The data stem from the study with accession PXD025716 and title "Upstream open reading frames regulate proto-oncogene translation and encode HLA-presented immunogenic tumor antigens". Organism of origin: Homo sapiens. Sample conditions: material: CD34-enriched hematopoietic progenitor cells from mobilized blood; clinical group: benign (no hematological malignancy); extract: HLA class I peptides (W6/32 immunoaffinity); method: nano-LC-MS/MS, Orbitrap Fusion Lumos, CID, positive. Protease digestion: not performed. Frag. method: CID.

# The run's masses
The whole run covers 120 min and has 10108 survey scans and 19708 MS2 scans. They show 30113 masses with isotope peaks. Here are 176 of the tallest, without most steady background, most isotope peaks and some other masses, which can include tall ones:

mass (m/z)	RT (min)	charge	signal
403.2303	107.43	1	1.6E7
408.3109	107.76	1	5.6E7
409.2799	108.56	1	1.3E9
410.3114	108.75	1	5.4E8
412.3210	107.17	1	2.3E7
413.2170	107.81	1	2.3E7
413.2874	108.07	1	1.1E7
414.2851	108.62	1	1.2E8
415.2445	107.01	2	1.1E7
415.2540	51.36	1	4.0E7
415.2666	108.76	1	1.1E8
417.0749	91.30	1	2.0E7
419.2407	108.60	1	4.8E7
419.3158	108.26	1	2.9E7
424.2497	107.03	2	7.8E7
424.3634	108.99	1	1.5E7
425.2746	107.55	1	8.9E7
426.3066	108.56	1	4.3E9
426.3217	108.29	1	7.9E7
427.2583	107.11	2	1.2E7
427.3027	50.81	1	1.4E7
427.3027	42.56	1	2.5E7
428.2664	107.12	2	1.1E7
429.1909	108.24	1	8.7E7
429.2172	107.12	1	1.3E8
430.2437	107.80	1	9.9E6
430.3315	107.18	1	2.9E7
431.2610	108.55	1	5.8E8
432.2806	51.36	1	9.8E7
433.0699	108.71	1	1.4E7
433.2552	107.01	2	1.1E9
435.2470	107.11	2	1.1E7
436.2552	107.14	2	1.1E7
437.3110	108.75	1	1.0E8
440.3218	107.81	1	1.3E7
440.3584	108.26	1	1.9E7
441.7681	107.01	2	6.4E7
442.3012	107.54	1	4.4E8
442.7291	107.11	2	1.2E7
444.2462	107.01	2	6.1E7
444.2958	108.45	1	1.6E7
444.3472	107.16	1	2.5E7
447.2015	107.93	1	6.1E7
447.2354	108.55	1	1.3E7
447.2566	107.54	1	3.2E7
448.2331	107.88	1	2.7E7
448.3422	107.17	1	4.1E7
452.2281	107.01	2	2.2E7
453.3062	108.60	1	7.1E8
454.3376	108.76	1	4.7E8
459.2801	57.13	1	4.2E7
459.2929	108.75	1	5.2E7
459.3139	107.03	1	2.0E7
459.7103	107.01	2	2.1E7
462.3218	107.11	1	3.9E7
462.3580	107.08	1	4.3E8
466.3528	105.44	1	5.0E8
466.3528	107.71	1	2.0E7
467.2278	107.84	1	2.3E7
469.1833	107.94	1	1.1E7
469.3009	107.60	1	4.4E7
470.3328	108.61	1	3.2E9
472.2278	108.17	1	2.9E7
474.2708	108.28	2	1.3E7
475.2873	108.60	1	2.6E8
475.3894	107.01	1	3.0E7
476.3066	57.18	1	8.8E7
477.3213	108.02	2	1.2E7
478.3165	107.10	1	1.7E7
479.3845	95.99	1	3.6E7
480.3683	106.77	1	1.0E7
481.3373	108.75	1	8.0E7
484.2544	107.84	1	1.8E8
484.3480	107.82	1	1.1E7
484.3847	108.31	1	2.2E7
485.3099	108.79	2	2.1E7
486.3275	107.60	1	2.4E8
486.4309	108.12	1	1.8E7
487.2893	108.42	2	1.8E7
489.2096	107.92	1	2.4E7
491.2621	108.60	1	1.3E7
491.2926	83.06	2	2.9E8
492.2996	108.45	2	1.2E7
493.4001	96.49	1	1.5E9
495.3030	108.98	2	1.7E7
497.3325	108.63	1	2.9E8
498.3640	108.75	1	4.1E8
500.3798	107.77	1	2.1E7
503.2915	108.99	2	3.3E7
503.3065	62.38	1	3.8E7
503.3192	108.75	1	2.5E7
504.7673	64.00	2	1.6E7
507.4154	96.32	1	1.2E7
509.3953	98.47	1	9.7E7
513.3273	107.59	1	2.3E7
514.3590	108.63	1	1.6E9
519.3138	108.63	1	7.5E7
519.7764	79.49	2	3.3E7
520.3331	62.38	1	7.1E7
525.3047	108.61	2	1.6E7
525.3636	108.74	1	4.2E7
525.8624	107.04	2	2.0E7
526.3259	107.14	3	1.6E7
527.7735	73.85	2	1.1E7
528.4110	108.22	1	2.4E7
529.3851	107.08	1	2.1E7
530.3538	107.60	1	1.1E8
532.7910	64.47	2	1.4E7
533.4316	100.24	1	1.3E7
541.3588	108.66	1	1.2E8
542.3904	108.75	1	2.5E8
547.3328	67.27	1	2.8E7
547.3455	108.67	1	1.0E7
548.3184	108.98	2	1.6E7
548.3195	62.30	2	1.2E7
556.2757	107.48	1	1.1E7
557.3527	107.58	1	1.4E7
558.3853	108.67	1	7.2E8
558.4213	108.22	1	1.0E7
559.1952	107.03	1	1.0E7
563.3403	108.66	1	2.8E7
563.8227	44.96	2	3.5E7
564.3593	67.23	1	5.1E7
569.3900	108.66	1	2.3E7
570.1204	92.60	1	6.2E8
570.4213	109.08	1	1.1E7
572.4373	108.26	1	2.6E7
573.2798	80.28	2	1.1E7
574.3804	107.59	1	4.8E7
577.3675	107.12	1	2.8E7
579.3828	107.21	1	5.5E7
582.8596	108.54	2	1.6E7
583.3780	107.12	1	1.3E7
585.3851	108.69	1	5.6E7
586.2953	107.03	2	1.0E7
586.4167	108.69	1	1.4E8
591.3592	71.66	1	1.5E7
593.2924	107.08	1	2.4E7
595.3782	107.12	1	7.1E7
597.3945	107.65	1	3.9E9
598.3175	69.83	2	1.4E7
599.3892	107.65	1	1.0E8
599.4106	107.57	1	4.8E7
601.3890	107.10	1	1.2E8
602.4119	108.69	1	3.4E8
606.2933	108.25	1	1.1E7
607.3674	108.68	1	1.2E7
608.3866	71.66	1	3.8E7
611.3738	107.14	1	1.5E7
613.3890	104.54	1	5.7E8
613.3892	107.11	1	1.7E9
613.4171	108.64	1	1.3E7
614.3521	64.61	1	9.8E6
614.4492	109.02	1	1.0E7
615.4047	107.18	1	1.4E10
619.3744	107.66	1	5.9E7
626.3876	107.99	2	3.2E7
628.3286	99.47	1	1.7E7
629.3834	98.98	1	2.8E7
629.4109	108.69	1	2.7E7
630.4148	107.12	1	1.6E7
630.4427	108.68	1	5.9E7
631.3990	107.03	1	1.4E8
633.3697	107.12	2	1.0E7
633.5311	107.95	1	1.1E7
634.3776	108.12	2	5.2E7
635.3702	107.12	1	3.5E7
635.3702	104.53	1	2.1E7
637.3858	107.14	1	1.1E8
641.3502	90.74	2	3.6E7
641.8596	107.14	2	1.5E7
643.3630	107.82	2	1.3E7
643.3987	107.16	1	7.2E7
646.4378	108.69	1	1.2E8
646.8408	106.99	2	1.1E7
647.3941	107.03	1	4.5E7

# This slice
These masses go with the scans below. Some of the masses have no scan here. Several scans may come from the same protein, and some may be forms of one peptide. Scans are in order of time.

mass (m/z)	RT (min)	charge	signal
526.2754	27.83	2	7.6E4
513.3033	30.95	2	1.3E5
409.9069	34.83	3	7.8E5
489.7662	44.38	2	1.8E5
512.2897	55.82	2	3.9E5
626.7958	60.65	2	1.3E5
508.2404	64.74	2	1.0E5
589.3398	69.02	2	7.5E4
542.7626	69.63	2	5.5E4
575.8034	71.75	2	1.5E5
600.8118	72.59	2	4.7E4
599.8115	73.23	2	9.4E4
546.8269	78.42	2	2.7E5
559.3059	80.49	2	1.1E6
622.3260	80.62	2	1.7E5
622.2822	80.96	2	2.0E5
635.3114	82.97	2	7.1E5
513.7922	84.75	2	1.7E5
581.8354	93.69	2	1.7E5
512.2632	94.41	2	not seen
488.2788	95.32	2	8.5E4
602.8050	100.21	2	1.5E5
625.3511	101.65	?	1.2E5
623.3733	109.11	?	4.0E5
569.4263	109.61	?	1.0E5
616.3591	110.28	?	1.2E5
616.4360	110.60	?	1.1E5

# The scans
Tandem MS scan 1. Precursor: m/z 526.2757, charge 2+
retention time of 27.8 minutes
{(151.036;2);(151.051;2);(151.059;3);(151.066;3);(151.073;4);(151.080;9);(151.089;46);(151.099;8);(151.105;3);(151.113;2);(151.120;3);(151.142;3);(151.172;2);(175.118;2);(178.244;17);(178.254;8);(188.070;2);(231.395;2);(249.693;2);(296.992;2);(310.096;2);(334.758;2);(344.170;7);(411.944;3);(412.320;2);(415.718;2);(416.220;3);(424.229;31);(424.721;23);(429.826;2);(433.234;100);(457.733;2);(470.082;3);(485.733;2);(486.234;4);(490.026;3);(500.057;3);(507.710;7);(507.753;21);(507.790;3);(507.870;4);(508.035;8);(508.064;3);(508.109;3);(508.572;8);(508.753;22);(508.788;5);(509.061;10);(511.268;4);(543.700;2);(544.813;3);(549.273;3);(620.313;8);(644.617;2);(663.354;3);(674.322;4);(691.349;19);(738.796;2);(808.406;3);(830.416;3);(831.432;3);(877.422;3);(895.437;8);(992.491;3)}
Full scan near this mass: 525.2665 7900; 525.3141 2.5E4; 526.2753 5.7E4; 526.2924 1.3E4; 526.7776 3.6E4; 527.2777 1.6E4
Peak annotations: y7 808.406, y8 895.437, b5 549.273, b6 620.313, b7 691.349, b8^2 424.229, y2-NH3 344.170, y8-H2O 877.422, b7-NH3 674.322, b8-NH3 830.416, b8-NH3^2 415.718, a7 663.354
Candidates:
- RSAAYAARW, 0.99

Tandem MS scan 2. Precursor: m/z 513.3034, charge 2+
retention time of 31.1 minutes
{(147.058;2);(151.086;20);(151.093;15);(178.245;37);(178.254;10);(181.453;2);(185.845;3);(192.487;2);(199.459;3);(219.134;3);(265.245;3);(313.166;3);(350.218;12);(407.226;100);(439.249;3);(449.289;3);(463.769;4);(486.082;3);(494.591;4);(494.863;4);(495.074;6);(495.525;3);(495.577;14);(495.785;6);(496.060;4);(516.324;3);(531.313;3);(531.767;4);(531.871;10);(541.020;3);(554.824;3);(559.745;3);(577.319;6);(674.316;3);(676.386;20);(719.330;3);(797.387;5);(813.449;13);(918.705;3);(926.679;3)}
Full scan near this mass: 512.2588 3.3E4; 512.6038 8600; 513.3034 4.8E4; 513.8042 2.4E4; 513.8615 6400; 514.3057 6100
Peak annotations: y2 219.134, y5 577.319, y6 676.386, y7 813.449, y7^2 407.226, y8^2 463.769, b3 350.218, b4 449.289
Candidates:
- VLHVKTESL, 0.95

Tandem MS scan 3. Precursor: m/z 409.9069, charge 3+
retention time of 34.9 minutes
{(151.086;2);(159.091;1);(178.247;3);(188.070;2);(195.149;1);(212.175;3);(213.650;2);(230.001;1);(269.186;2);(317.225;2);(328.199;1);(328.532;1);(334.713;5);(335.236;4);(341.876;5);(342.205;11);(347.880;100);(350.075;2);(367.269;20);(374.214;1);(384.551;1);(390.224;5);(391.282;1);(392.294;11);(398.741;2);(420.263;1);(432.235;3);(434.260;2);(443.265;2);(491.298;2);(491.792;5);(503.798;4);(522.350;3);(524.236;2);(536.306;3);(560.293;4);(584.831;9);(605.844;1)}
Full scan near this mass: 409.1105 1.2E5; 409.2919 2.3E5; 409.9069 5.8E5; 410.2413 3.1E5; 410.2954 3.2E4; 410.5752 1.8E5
Peak annotations: y3 432.235, y4 560.293, y8^2 536.306, b3^2 213.650, b5^2 334.713, b6^2 398.741, b7^2 434.260, b4-NH3 522.350, b8-NH3^2 503.798, imm W 159.091
Candidates:
- RIRLEQARW, 0.90

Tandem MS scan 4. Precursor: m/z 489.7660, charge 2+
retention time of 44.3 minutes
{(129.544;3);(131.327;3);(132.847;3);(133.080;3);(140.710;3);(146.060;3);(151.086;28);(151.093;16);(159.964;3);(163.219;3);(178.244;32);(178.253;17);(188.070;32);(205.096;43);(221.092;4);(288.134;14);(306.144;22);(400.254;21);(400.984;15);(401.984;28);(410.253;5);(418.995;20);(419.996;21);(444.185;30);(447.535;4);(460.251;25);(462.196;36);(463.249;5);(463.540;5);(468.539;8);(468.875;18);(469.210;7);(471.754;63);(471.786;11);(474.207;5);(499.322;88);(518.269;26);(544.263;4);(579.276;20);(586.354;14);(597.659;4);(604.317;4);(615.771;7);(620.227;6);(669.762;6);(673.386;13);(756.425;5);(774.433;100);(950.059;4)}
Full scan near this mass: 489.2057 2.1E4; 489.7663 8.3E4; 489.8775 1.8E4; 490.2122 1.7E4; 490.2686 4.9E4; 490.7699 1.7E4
Peak annotations: y1 205.096, y2 306.144, y5 579.276, b4 400.254, b5 499.322, b6 586.354, b7 673.386, b8 774.433, y2-H2O 288.134, y4-H2O 462.196, b8-H2O 756.425
Candidates:
- KTGLVSSTW, 0.99

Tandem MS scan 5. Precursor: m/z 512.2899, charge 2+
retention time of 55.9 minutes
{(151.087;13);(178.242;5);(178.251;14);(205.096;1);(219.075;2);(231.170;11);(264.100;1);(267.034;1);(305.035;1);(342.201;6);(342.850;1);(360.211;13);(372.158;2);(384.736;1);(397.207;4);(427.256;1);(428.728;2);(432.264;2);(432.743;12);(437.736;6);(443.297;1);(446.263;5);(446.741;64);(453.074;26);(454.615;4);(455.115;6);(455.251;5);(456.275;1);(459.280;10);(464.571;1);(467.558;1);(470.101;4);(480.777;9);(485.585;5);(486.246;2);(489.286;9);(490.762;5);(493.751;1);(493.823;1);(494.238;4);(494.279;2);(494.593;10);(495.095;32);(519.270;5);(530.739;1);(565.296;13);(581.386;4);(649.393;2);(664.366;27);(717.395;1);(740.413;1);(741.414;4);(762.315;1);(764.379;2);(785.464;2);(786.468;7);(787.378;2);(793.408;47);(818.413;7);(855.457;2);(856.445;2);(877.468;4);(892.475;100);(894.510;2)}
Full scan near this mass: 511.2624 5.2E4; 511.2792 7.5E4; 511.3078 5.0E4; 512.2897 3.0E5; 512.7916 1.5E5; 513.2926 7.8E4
Peak annotations: y2 231.170, y3 360.211, y4 459.280, b5 565.296, b6 664.366, b7 793.408, b7^2 397.207, b8 892.475, b8^2 446.741, y3-H2O 342.201, y8-H2O 877.468, b8-H2O^2 437.736, internal VVEV 427.256
Candidates:
- KSYSVVEVI, 0.99

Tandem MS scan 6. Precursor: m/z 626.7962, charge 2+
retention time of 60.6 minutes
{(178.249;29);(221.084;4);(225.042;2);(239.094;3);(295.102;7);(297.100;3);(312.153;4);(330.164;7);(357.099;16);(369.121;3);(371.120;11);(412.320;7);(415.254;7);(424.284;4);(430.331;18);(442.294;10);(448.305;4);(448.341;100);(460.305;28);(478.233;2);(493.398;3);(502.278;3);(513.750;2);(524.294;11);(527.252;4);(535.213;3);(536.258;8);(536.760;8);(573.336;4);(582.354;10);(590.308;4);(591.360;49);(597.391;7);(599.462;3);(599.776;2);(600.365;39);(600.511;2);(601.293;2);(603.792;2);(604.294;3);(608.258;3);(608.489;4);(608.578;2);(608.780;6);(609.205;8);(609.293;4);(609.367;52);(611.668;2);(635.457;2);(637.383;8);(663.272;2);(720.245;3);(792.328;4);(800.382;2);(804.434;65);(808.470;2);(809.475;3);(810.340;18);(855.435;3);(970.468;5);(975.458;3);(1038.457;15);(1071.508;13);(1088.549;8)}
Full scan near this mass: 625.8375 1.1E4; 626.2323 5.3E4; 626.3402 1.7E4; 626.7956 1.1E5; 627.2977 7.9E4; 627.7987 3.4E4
Peak annotations: y4 535.213, y5 663.272, y6 810.340, y8 1038.457, b3 330.164, b7 855.435, b8 970.468, b9 1071.508, b9^2 536.258, y6-H2O 792.328, b3-H2O 312.153, b9-H2O^2 527.252, b9^2+i 536.760
Candidates:
- LTDIFQHDTY, 0.90

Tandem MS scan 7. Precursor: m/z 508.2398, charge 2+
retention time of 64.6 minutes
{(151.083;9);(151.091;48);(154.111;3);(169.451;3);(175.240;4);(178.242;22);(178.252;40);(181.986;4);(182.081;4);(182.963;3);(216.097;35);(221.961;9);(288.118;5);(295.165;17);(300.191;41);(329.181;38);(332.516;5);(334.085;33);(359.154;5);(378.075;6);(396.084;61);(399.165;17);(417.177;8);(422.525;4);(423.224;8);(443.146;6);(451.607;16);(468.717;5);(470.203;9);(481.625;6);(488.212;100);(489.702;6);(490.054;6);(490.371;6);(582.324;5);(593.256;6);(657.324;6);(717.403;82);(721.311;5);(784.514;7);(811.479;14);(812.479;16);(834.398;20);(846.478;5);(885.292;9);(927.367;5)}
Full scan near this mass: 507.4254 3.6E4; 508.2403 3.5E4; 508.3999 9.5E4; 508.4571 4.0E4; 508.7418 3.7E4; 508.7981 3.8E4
Peak annotations: y1 182.081, y2 295.165, y3 423.224, y5 657.324, b3 288.118, b4 359.154, b6 593.256, b7 721.311, b8 834.398, b5-H2O 488.212, internal SQL 329.181
Candidates:
- ASEAFSQLY, 0.99

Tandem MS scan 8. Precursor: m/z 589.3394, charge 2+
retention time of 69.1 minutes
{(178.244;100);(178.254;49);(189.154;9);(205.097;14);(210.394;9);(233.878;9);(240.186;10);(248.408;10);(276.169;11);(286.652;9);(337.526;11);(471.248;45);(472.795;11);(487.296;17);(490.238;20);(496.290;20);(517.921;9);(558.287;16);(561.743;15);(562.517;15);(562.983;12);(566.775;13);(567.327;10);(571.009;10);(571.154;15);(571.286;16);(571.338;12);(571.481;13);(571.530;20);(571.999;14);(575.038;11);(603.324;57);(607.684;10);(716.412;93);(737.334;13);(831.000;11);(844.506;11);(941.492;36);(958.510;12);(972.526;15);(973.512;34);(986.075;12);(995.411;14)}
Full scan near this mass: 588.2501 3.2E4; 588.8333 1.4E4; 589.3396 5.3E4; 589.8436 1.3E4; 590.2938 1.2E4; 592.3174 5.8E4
Peak annotations: y1 205.097, y3 490.238, y4 603.324, y5 716.412, y6 844.506, y7^2 496.290, b8^2 487.296
Candidates:
- VSFKLLERW, 0.99

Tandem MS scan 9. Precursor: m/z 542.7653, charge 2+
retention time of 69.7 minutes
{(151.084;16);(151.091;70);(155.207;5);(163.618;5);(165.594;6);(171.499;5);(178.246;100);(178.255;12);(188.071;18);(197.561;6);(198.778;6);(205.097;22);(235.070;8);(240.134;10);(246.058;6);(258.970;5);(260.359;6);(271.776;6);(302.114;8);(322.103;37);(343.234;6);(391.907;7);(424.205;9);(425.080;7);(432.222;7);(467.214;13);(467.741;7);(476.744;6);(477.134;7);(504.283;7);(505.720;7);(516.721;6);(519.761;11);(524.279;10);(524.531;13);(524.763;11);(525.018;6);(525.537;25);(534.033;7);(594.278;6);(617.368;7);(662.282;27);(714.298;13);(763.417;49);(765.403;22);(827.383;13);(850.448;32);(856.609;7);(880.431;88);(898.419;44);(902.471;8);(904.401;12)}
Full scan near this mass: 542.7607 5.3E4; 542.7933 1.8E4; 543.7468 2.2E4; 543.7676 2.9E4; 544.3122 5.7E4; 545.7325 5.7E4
Peak annotations: y1 205.097, y5 714.298, y6 827.383, y7 898.419, b7 765.403, b8 880.431, y2-H2O 302.114, b3-H2O 240.134
Candidates:
- VSAIAHWDW, 0.99

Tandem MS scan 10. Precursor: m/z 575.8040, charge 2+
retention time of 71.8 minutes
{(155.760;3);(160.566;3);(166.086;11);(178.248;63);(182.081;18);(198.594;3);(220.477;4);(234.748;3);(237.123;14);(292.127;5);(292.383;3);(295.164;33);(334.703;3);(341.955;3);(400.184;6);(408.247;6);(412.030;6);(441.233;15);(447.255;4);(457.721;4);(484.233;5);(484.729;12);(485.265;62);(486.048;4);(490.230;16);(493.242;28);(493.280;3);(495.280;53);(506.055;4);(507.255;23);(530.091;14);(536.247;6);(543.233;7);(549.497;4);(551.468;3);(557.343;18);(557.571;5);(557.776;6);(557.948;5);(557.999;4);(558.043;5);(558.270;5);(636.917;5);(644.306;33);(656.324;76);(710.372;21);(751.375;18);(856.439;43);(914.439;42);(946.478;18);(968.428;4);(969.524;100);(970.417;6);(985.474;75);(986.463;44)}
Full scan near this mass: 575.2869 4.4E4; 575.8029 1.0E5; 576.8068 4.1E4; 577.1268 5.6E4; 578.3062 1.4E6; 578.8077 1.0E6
Peak annotations: y1 182.081, y2 295.164, y3 408.247, y4 495.280, y6 710.372, b4 441.233, b6 656.324, b8 856.439, b9 969.524
Candidates:
- PTEISQSLLY, 0.99

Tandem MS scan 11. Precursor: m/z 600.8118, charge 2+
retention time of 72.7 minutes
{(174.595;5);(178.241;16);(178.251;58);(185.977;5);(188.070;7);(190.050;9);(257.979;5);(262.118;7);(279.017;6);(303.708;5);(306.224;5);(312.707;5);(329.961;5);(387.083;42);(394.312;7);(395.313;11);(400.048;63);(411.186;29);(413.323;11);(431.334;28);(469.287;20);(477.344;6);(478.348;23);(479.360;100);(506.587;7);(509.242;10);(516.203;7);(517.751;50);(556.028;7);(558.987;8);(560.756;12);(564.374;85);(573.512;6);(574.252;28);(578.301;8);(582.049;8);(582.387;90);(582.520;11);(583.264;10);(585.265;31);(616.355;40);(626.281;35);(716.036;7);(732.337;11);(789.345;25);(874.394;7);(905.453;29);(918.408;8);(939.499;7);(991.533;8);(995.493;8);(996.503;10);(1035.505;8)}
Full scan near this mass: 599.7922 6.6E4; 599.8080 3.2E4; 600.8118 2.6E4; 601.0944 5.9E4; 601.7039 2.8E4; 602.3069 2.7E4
Peak annotations: y2 262.118, y5 585.265, y6 732.337, b4 469.287, b5 616.355, b8 939.499
Candidates:
- RALQFPPEGW, 0.90

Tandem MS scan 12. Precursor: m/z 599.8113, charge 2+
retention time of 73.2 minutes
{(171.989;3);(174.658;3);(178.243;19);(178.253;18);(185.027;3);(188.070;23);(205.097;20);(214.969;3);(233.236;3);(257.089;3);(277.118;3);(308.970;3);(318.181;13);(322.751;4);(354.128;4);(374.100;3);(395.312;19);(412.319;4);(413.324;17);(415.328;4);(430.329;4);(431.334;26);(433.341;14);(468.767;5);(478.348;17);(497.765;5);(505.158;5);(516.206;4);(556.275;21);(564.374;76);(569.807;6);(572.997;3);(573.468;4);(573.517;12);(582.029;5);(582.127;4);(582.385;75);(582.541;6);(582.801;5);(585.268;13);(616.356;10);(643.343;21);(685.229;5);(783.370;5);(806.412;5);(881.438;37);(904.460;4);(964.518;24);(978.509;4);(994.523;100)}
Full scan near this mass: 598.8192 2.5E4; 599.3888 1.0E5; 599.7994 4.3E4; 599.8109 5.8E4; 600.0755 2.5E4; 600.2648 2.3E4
Peak annotations: y1 205.097, y2 318.181, y5 643.343, y6 806.412, b4 556.275, b7 881.438, b8 994.523, b8^2 497.765
Candidates:
- KTYYPEVLW, 0.99

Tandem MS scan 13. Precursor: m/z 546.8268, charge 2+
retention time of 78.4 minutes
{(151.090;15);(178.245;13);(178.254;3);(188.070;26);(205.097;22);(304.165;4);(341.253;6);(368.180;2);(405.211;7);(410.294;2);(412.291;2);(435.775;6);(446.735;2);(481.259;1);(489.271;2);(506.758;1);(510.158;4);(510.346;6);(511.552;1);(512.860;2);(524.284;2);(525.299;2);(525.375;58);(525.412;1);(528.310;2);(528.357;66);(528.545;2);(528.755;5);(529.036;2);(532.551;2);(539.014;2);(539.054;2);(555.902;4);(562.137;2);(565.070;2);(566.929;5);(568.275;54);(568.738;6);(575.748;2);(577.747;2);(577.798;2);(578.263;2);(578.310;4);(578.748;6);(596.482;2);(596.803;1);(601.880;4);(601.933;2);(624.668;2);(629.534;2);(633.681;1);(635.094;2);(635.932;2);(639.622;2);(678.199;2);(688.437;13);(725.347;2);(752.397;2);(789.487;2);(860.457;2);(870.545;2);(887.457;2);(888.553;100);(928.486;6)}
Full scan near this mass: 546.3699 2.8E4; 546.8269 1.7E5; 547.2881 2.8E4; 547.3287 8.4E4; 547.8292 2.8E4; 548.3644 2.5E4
Peak annotations: y1 205.097, y2 304.165, y3 405.211, y4 568.275, y6 752.397, b3 341.253, b4 412.291, b5 525.375, b6 688.437, b7 789.487, b8 888.553, b8-H2O 870.545, b8-H2O^2 435.775
Candidates:
- KLVALYTVW, 0.99

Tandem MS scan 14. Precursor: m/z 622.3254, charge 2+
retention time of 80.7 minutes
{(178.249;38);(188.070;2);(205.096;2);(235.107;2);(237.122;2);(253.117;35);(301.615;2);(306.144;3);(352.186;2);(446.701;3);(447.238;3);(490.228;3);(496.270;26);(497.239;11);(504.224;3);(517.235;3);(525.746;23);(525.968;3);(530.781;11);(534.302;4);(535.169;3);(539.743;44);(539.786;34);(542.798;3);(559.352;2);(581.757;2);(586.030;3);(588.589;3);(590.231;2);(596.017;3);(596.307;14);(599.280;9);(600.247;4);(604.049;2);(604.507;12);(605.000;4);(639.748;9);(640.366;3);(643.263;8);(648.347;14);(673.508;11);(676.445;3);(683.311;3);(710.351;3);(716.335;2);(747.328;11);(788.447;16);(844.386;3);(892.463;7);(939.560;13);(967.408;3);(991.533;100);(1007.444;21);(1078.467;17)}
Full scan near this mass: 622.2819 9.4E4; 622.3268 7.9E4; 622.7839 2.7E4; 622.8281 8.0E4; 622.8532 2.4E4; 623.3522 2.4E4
Peak annotations: y2 253.117, y3 352.186, y5 596.307, y6 710.351, b4 534.302, b5 648.347, b7 892.463, b8 991.533, b8^2 496.270, b9^2 539.786, y2-H2O 235.107, b9-H2O^2 530.781
Candidates:
- RTYINPFVSF, 0.99

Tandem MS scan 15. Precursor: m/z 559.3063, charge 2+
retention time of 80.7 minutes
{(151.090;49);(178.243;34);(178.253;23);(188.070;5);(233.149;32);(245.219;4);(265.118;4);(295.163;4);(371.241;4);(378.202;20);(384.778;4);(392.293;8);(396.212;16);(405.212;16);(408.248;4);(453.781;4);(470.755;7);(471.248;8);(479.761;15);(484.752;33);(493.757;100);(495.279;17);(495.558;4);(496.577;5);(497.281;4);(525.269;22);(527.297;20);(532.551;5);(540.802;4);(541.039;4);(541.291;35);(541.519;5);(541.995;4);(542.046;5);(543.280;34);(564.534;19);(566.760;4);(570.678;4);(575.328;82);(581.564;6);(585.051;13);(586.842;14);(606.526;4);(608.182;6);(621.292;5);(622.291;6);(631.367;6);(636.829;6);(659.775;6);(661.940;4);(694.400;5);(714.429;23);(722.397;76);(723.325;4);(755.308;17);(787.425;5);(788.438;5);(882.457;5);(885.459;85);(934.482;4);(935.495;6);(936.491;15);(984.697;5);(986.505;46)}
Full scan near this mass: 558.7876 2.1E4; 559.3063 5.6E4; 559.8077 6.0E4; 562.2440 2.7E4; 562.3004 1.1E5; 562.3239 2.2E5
Peak annotations: y2 233.149, y3 396.212, y4 543.280, b3 371.241, b5 575.328, b6 722.397, b7 885.459, b8 986.505, b8^2 493.757, y3-H2O 378.202, y4-H2O 525.269, b8-H2O^2 484.752, a6 694.400, internal YT 265.118
Candidates:
- RTIGFFYTL, 0.99

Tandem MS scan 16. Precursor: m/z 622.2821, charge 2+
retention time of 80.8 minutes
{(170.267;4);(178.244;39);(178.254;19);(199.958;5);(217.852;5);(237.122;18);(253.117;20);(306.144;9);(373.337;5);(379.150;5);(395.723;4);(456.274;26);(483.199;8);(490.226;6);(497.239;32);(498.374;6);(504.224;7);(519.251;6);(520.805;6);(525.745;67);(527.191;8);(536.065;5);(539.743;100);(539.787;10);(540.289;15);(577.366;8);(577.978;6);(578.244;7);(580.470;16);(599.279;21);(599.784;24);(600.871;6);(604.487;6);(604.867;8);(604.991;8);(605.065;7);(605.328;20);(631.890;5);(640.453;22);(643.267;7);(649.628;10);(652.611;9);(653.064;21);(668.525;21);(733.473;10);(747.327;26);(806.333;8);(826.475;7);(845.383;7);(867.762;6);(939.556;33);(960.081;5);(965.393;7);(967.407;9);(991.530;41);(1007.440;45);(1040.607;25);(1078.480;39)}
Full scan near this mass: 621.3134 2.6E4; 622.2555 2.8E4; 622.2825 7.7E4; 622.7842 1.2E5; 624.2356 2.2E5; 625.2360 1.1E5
Peak annotations: y2 237.122, y4 497.239, y7 967.407, b5 747.327, b7 1007.440, b7^2 504.224, b8 1078.480, b8^2 539.743
Candidates:
- YLM(ox)HWPYAF, 0.85

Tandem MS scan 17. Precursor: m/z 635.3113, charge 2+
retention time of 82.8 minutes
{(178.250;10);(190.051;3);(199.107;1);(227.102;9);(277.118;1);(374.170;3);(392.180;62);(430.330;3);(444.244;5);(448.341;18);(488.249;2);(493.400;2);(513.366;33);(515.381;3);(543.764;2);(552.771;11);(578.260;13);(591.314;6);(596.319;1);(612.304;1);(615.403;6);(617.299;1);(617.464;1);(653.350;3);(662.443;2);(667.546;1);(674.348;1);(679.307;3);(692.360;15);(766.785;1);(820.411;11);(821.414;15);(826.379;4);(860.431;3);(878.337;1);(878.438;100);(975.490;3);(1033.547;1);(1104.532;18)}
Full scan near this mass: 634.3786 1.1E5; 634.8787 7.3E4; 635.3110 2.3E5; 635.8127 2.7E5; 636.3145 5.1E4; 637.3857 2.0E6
Peak annotations: y3 392.180, y4 578.260, y5 679.307, y6 826.379, b4 444.244, b5 591.314, b6 692.360, b7 878.438, b8 975.490, b8^2 488.249, b9 1104.532, b9^2 552.771, y2-H2O 277.118, y3-H2O 374.170, b2-NH3 199.107, b6-H2O 674.348, b7-H2O 860.431, b9-H2O^2 543.764, internal PE 227.102
Candidates:
- KSVEFTWPEF, 0.99

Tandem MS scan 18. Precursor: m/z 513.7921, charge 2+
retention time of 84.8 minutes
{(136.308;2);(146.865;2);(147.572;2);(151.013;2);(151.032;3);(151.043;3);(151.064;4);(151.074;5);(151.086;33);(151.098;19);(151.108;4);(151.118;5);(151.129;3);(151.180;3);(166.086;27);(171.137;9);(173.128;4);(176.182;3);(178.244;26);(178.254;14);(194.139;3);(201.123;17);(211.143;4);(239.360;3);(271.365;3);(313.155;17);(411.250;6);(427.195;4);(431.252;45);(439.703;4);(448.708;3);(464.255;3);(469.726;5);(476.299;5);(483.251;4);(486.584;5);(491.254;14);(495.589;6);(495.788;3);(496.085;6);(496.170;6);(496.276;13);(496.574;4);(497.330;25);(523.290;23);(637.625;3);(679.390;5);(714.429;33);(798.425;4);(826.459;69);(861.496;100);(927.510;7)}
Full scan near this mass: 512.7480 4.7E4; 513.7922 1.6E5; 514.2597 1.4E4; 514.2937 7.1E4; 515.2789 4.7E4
Peak annotations: y1 166.086, y2 313.155, y4 523.290, y5 679.390, y6 826.459, y7 927.510, y7^2 464.255, b2 201.123, b6 714.429, b7 861.496, b7^2 431.252, a2 173.128, internal PL 211.143
Candidates:
- VTFRPLFF, 0.99

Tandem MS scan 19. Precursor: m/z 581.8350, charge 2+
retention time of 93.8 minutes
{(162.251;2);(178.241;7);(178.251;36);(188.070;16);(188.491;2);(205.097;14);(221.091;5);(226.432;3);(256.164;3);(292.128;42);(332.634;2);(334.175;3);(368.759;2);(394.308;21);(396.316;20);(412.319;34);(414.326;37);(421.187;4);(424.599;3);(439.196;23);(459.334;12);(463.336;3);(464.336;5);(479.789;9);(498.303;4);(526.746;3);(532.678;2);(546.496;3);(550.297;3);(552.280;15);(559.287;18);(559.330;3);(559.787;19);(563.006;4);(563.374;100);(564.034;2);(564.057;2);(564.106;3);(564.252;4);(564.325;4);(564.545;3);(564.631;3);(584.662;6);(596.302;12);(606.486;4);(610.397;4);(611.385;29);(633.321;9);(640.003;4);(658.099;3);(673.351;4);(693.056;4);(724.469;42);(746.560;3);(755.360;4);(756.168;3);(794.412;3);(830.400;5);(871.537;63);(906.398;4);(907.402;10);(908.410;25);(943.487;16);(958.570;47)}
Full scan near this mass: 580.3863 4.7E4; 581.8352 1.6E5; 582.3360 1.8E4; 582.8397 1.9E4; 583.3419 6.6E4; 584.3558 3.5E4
Peak annotations: y1 205.097, y2 292.128, y3 439.196, y4 552.280, y6 794.412, b4 498.303, b5 611.385, b6 724.469, b7 871.537, b8 958.570, b8^2 479.789, y3-H2O 421.187
Candidates:
- RVIEILFSW, 0.99

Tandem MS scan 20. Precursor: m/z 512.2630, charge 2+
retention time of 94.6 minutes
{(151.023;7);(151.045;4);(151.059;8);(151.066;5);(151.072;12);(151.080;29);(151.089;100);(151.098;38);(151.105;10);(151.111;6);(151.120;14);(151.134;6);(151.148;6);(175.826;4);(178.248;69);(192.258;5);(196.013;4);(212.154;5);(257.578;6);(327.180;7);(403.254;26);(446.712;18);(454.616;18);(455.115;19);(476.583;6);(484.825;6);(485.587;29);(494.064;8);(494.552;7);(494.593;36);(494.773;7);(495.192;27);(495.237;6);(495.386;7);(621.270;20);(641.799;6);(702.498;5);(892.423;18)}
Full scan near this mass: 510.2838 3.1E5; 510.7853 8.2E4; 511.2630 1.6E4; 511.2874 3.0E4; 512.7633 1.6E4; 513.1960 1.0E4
Peak annotations: -
Candidates: unknown

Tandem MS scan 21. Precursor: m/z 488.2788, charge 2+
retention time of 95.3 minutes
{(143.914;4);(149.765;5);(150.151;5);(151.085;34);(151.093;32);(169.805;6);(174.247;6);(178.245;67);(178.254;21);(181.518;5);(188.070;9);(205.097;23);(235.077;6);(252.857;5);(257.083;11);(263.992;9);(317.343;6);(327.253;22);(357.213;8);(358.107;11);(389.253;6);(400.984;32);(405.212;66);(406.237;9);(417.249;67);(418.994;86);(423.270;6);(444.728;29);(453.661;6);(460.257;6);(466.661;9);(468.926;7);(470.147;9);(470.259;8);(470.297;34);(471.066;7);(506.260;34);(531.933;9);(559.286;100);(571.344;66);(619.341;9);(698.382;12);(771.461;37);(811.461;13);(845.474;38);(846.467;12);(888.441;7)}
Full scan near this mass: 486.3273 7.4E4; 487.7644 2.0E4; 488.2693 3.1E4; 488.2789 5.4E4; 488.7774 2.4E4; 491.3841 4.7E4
Peak annotations: y1 205.097, y3 405.212, y4 506.260, y5 619.341, b4 357.213, b5 470.297, b6 571.344, b8 771.461
Candidates:
- TAAILTSLW, 0.99

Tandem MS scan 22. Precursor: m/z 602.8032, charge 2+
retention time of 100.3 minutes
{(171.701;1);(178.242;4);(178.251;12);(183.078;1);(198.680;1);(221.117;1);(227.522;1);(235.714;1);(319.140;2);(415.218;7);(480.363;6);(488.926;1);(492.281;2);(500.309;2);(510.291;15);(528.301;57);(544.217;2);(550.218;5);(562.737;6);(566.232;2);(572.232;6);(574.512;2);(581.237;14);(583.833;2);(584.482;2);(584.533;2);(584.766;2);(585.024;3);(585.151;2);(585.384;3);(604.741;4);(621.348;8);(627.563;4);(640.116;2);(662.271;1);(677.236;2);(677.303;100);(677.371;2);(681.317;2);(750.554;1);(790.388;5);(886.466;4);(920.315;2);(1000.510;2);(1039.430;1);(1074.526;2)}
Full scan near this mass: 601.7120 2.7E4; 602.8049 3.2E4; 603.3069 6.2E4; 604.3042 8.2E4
Peak annotations: y2 319.140, y5 677.303, y6 790.388, b4 415.218, b5 528.301, b8 886.466, b9 1000.510, b5-H2O 510.291, a5 500.309
Candidates:
- ATIEIPNFNW, 0.90

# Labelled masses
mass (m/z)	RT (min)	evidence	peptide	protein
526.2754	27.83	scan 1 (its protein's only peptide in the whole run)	RSAAYAARW	MAT2A (or a close relative) (rests on one peptide)
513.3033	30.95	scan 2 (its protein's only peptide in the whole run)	VLHVKTESL	ATF6B (rests on one peptide)
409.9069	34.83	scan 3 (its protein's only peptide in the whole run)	RIRLEQARW	KDM5B (rests on one peptide)
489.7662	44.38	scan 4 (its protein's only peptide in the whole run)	KTGLVSSTW	APPL1 (rests on one peptide)
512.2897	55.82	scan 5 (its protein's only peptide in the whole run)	KSYSVVEVI	MLC1 (rests on one peptide)
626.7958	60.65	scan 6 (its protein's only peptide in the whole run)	LTDIFQHDTY	CCDC127 (rests on one peptide)
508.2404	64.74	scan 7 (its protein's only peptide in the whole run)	ASEAFSQLY	AHDC1 (rests on one peptide)
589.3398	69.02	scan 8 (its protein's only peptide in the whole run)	VSFKLLERW	ARHGEF17 (rests on one peptide)
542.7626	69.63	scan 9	VSAIAHWDW	IPO9
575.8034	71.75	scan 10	PTEISQSLLY	PIEZO1
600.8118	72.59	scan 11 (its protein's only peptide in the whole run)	RALQFPPEGW	PGAM5 (rests on one peptide)
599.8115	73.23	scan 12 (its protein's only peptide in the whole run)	KTYYPEVLW	ZNF516 (rests on one peptide)
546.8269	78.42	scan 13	KLVALYTVW	PIEZO1
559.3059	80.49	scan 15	RTIGFFYTL	CUX1
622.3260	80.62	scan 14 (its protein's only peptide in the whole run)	RTYINPFVSF	SEC24A (or a close relative) (rests on one peptide)
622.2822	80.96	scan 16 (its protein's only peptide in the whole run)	YLM(ox)HWPYAF	AKR1A1 (rests on one peptide)
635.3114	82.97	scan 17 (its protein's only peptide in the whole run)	KSVEFTWPEF	HMGXB3 (rests on one peptide)
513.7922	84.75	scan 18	VTFRPLFF	HEATR1
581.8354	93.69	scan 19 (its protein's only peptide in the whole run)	RVIEILFSW	GGA2 (rests on one peptide)
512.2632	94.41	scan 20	unlabelled	-
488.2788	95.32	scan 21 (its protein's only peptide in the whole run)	TAAILTSLW	CPLANE1 (rests on one peptide)
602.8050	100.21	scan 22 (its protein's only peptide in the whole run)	ATIEIPNFNW	DUSP14 (rests on one peptide)
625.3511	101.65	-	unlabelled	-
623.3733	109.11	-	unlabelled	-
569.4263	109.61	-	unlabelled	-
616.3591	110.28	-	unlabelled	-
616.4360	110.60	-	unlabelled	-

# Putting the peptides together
- Scans 10 and 13: 2 peptides of Piezo-type mechanosensitive ion channel component 1 (PIEZO1, Q92508). These scans cover residues 816-824 and 898-907 of its 2521 residues.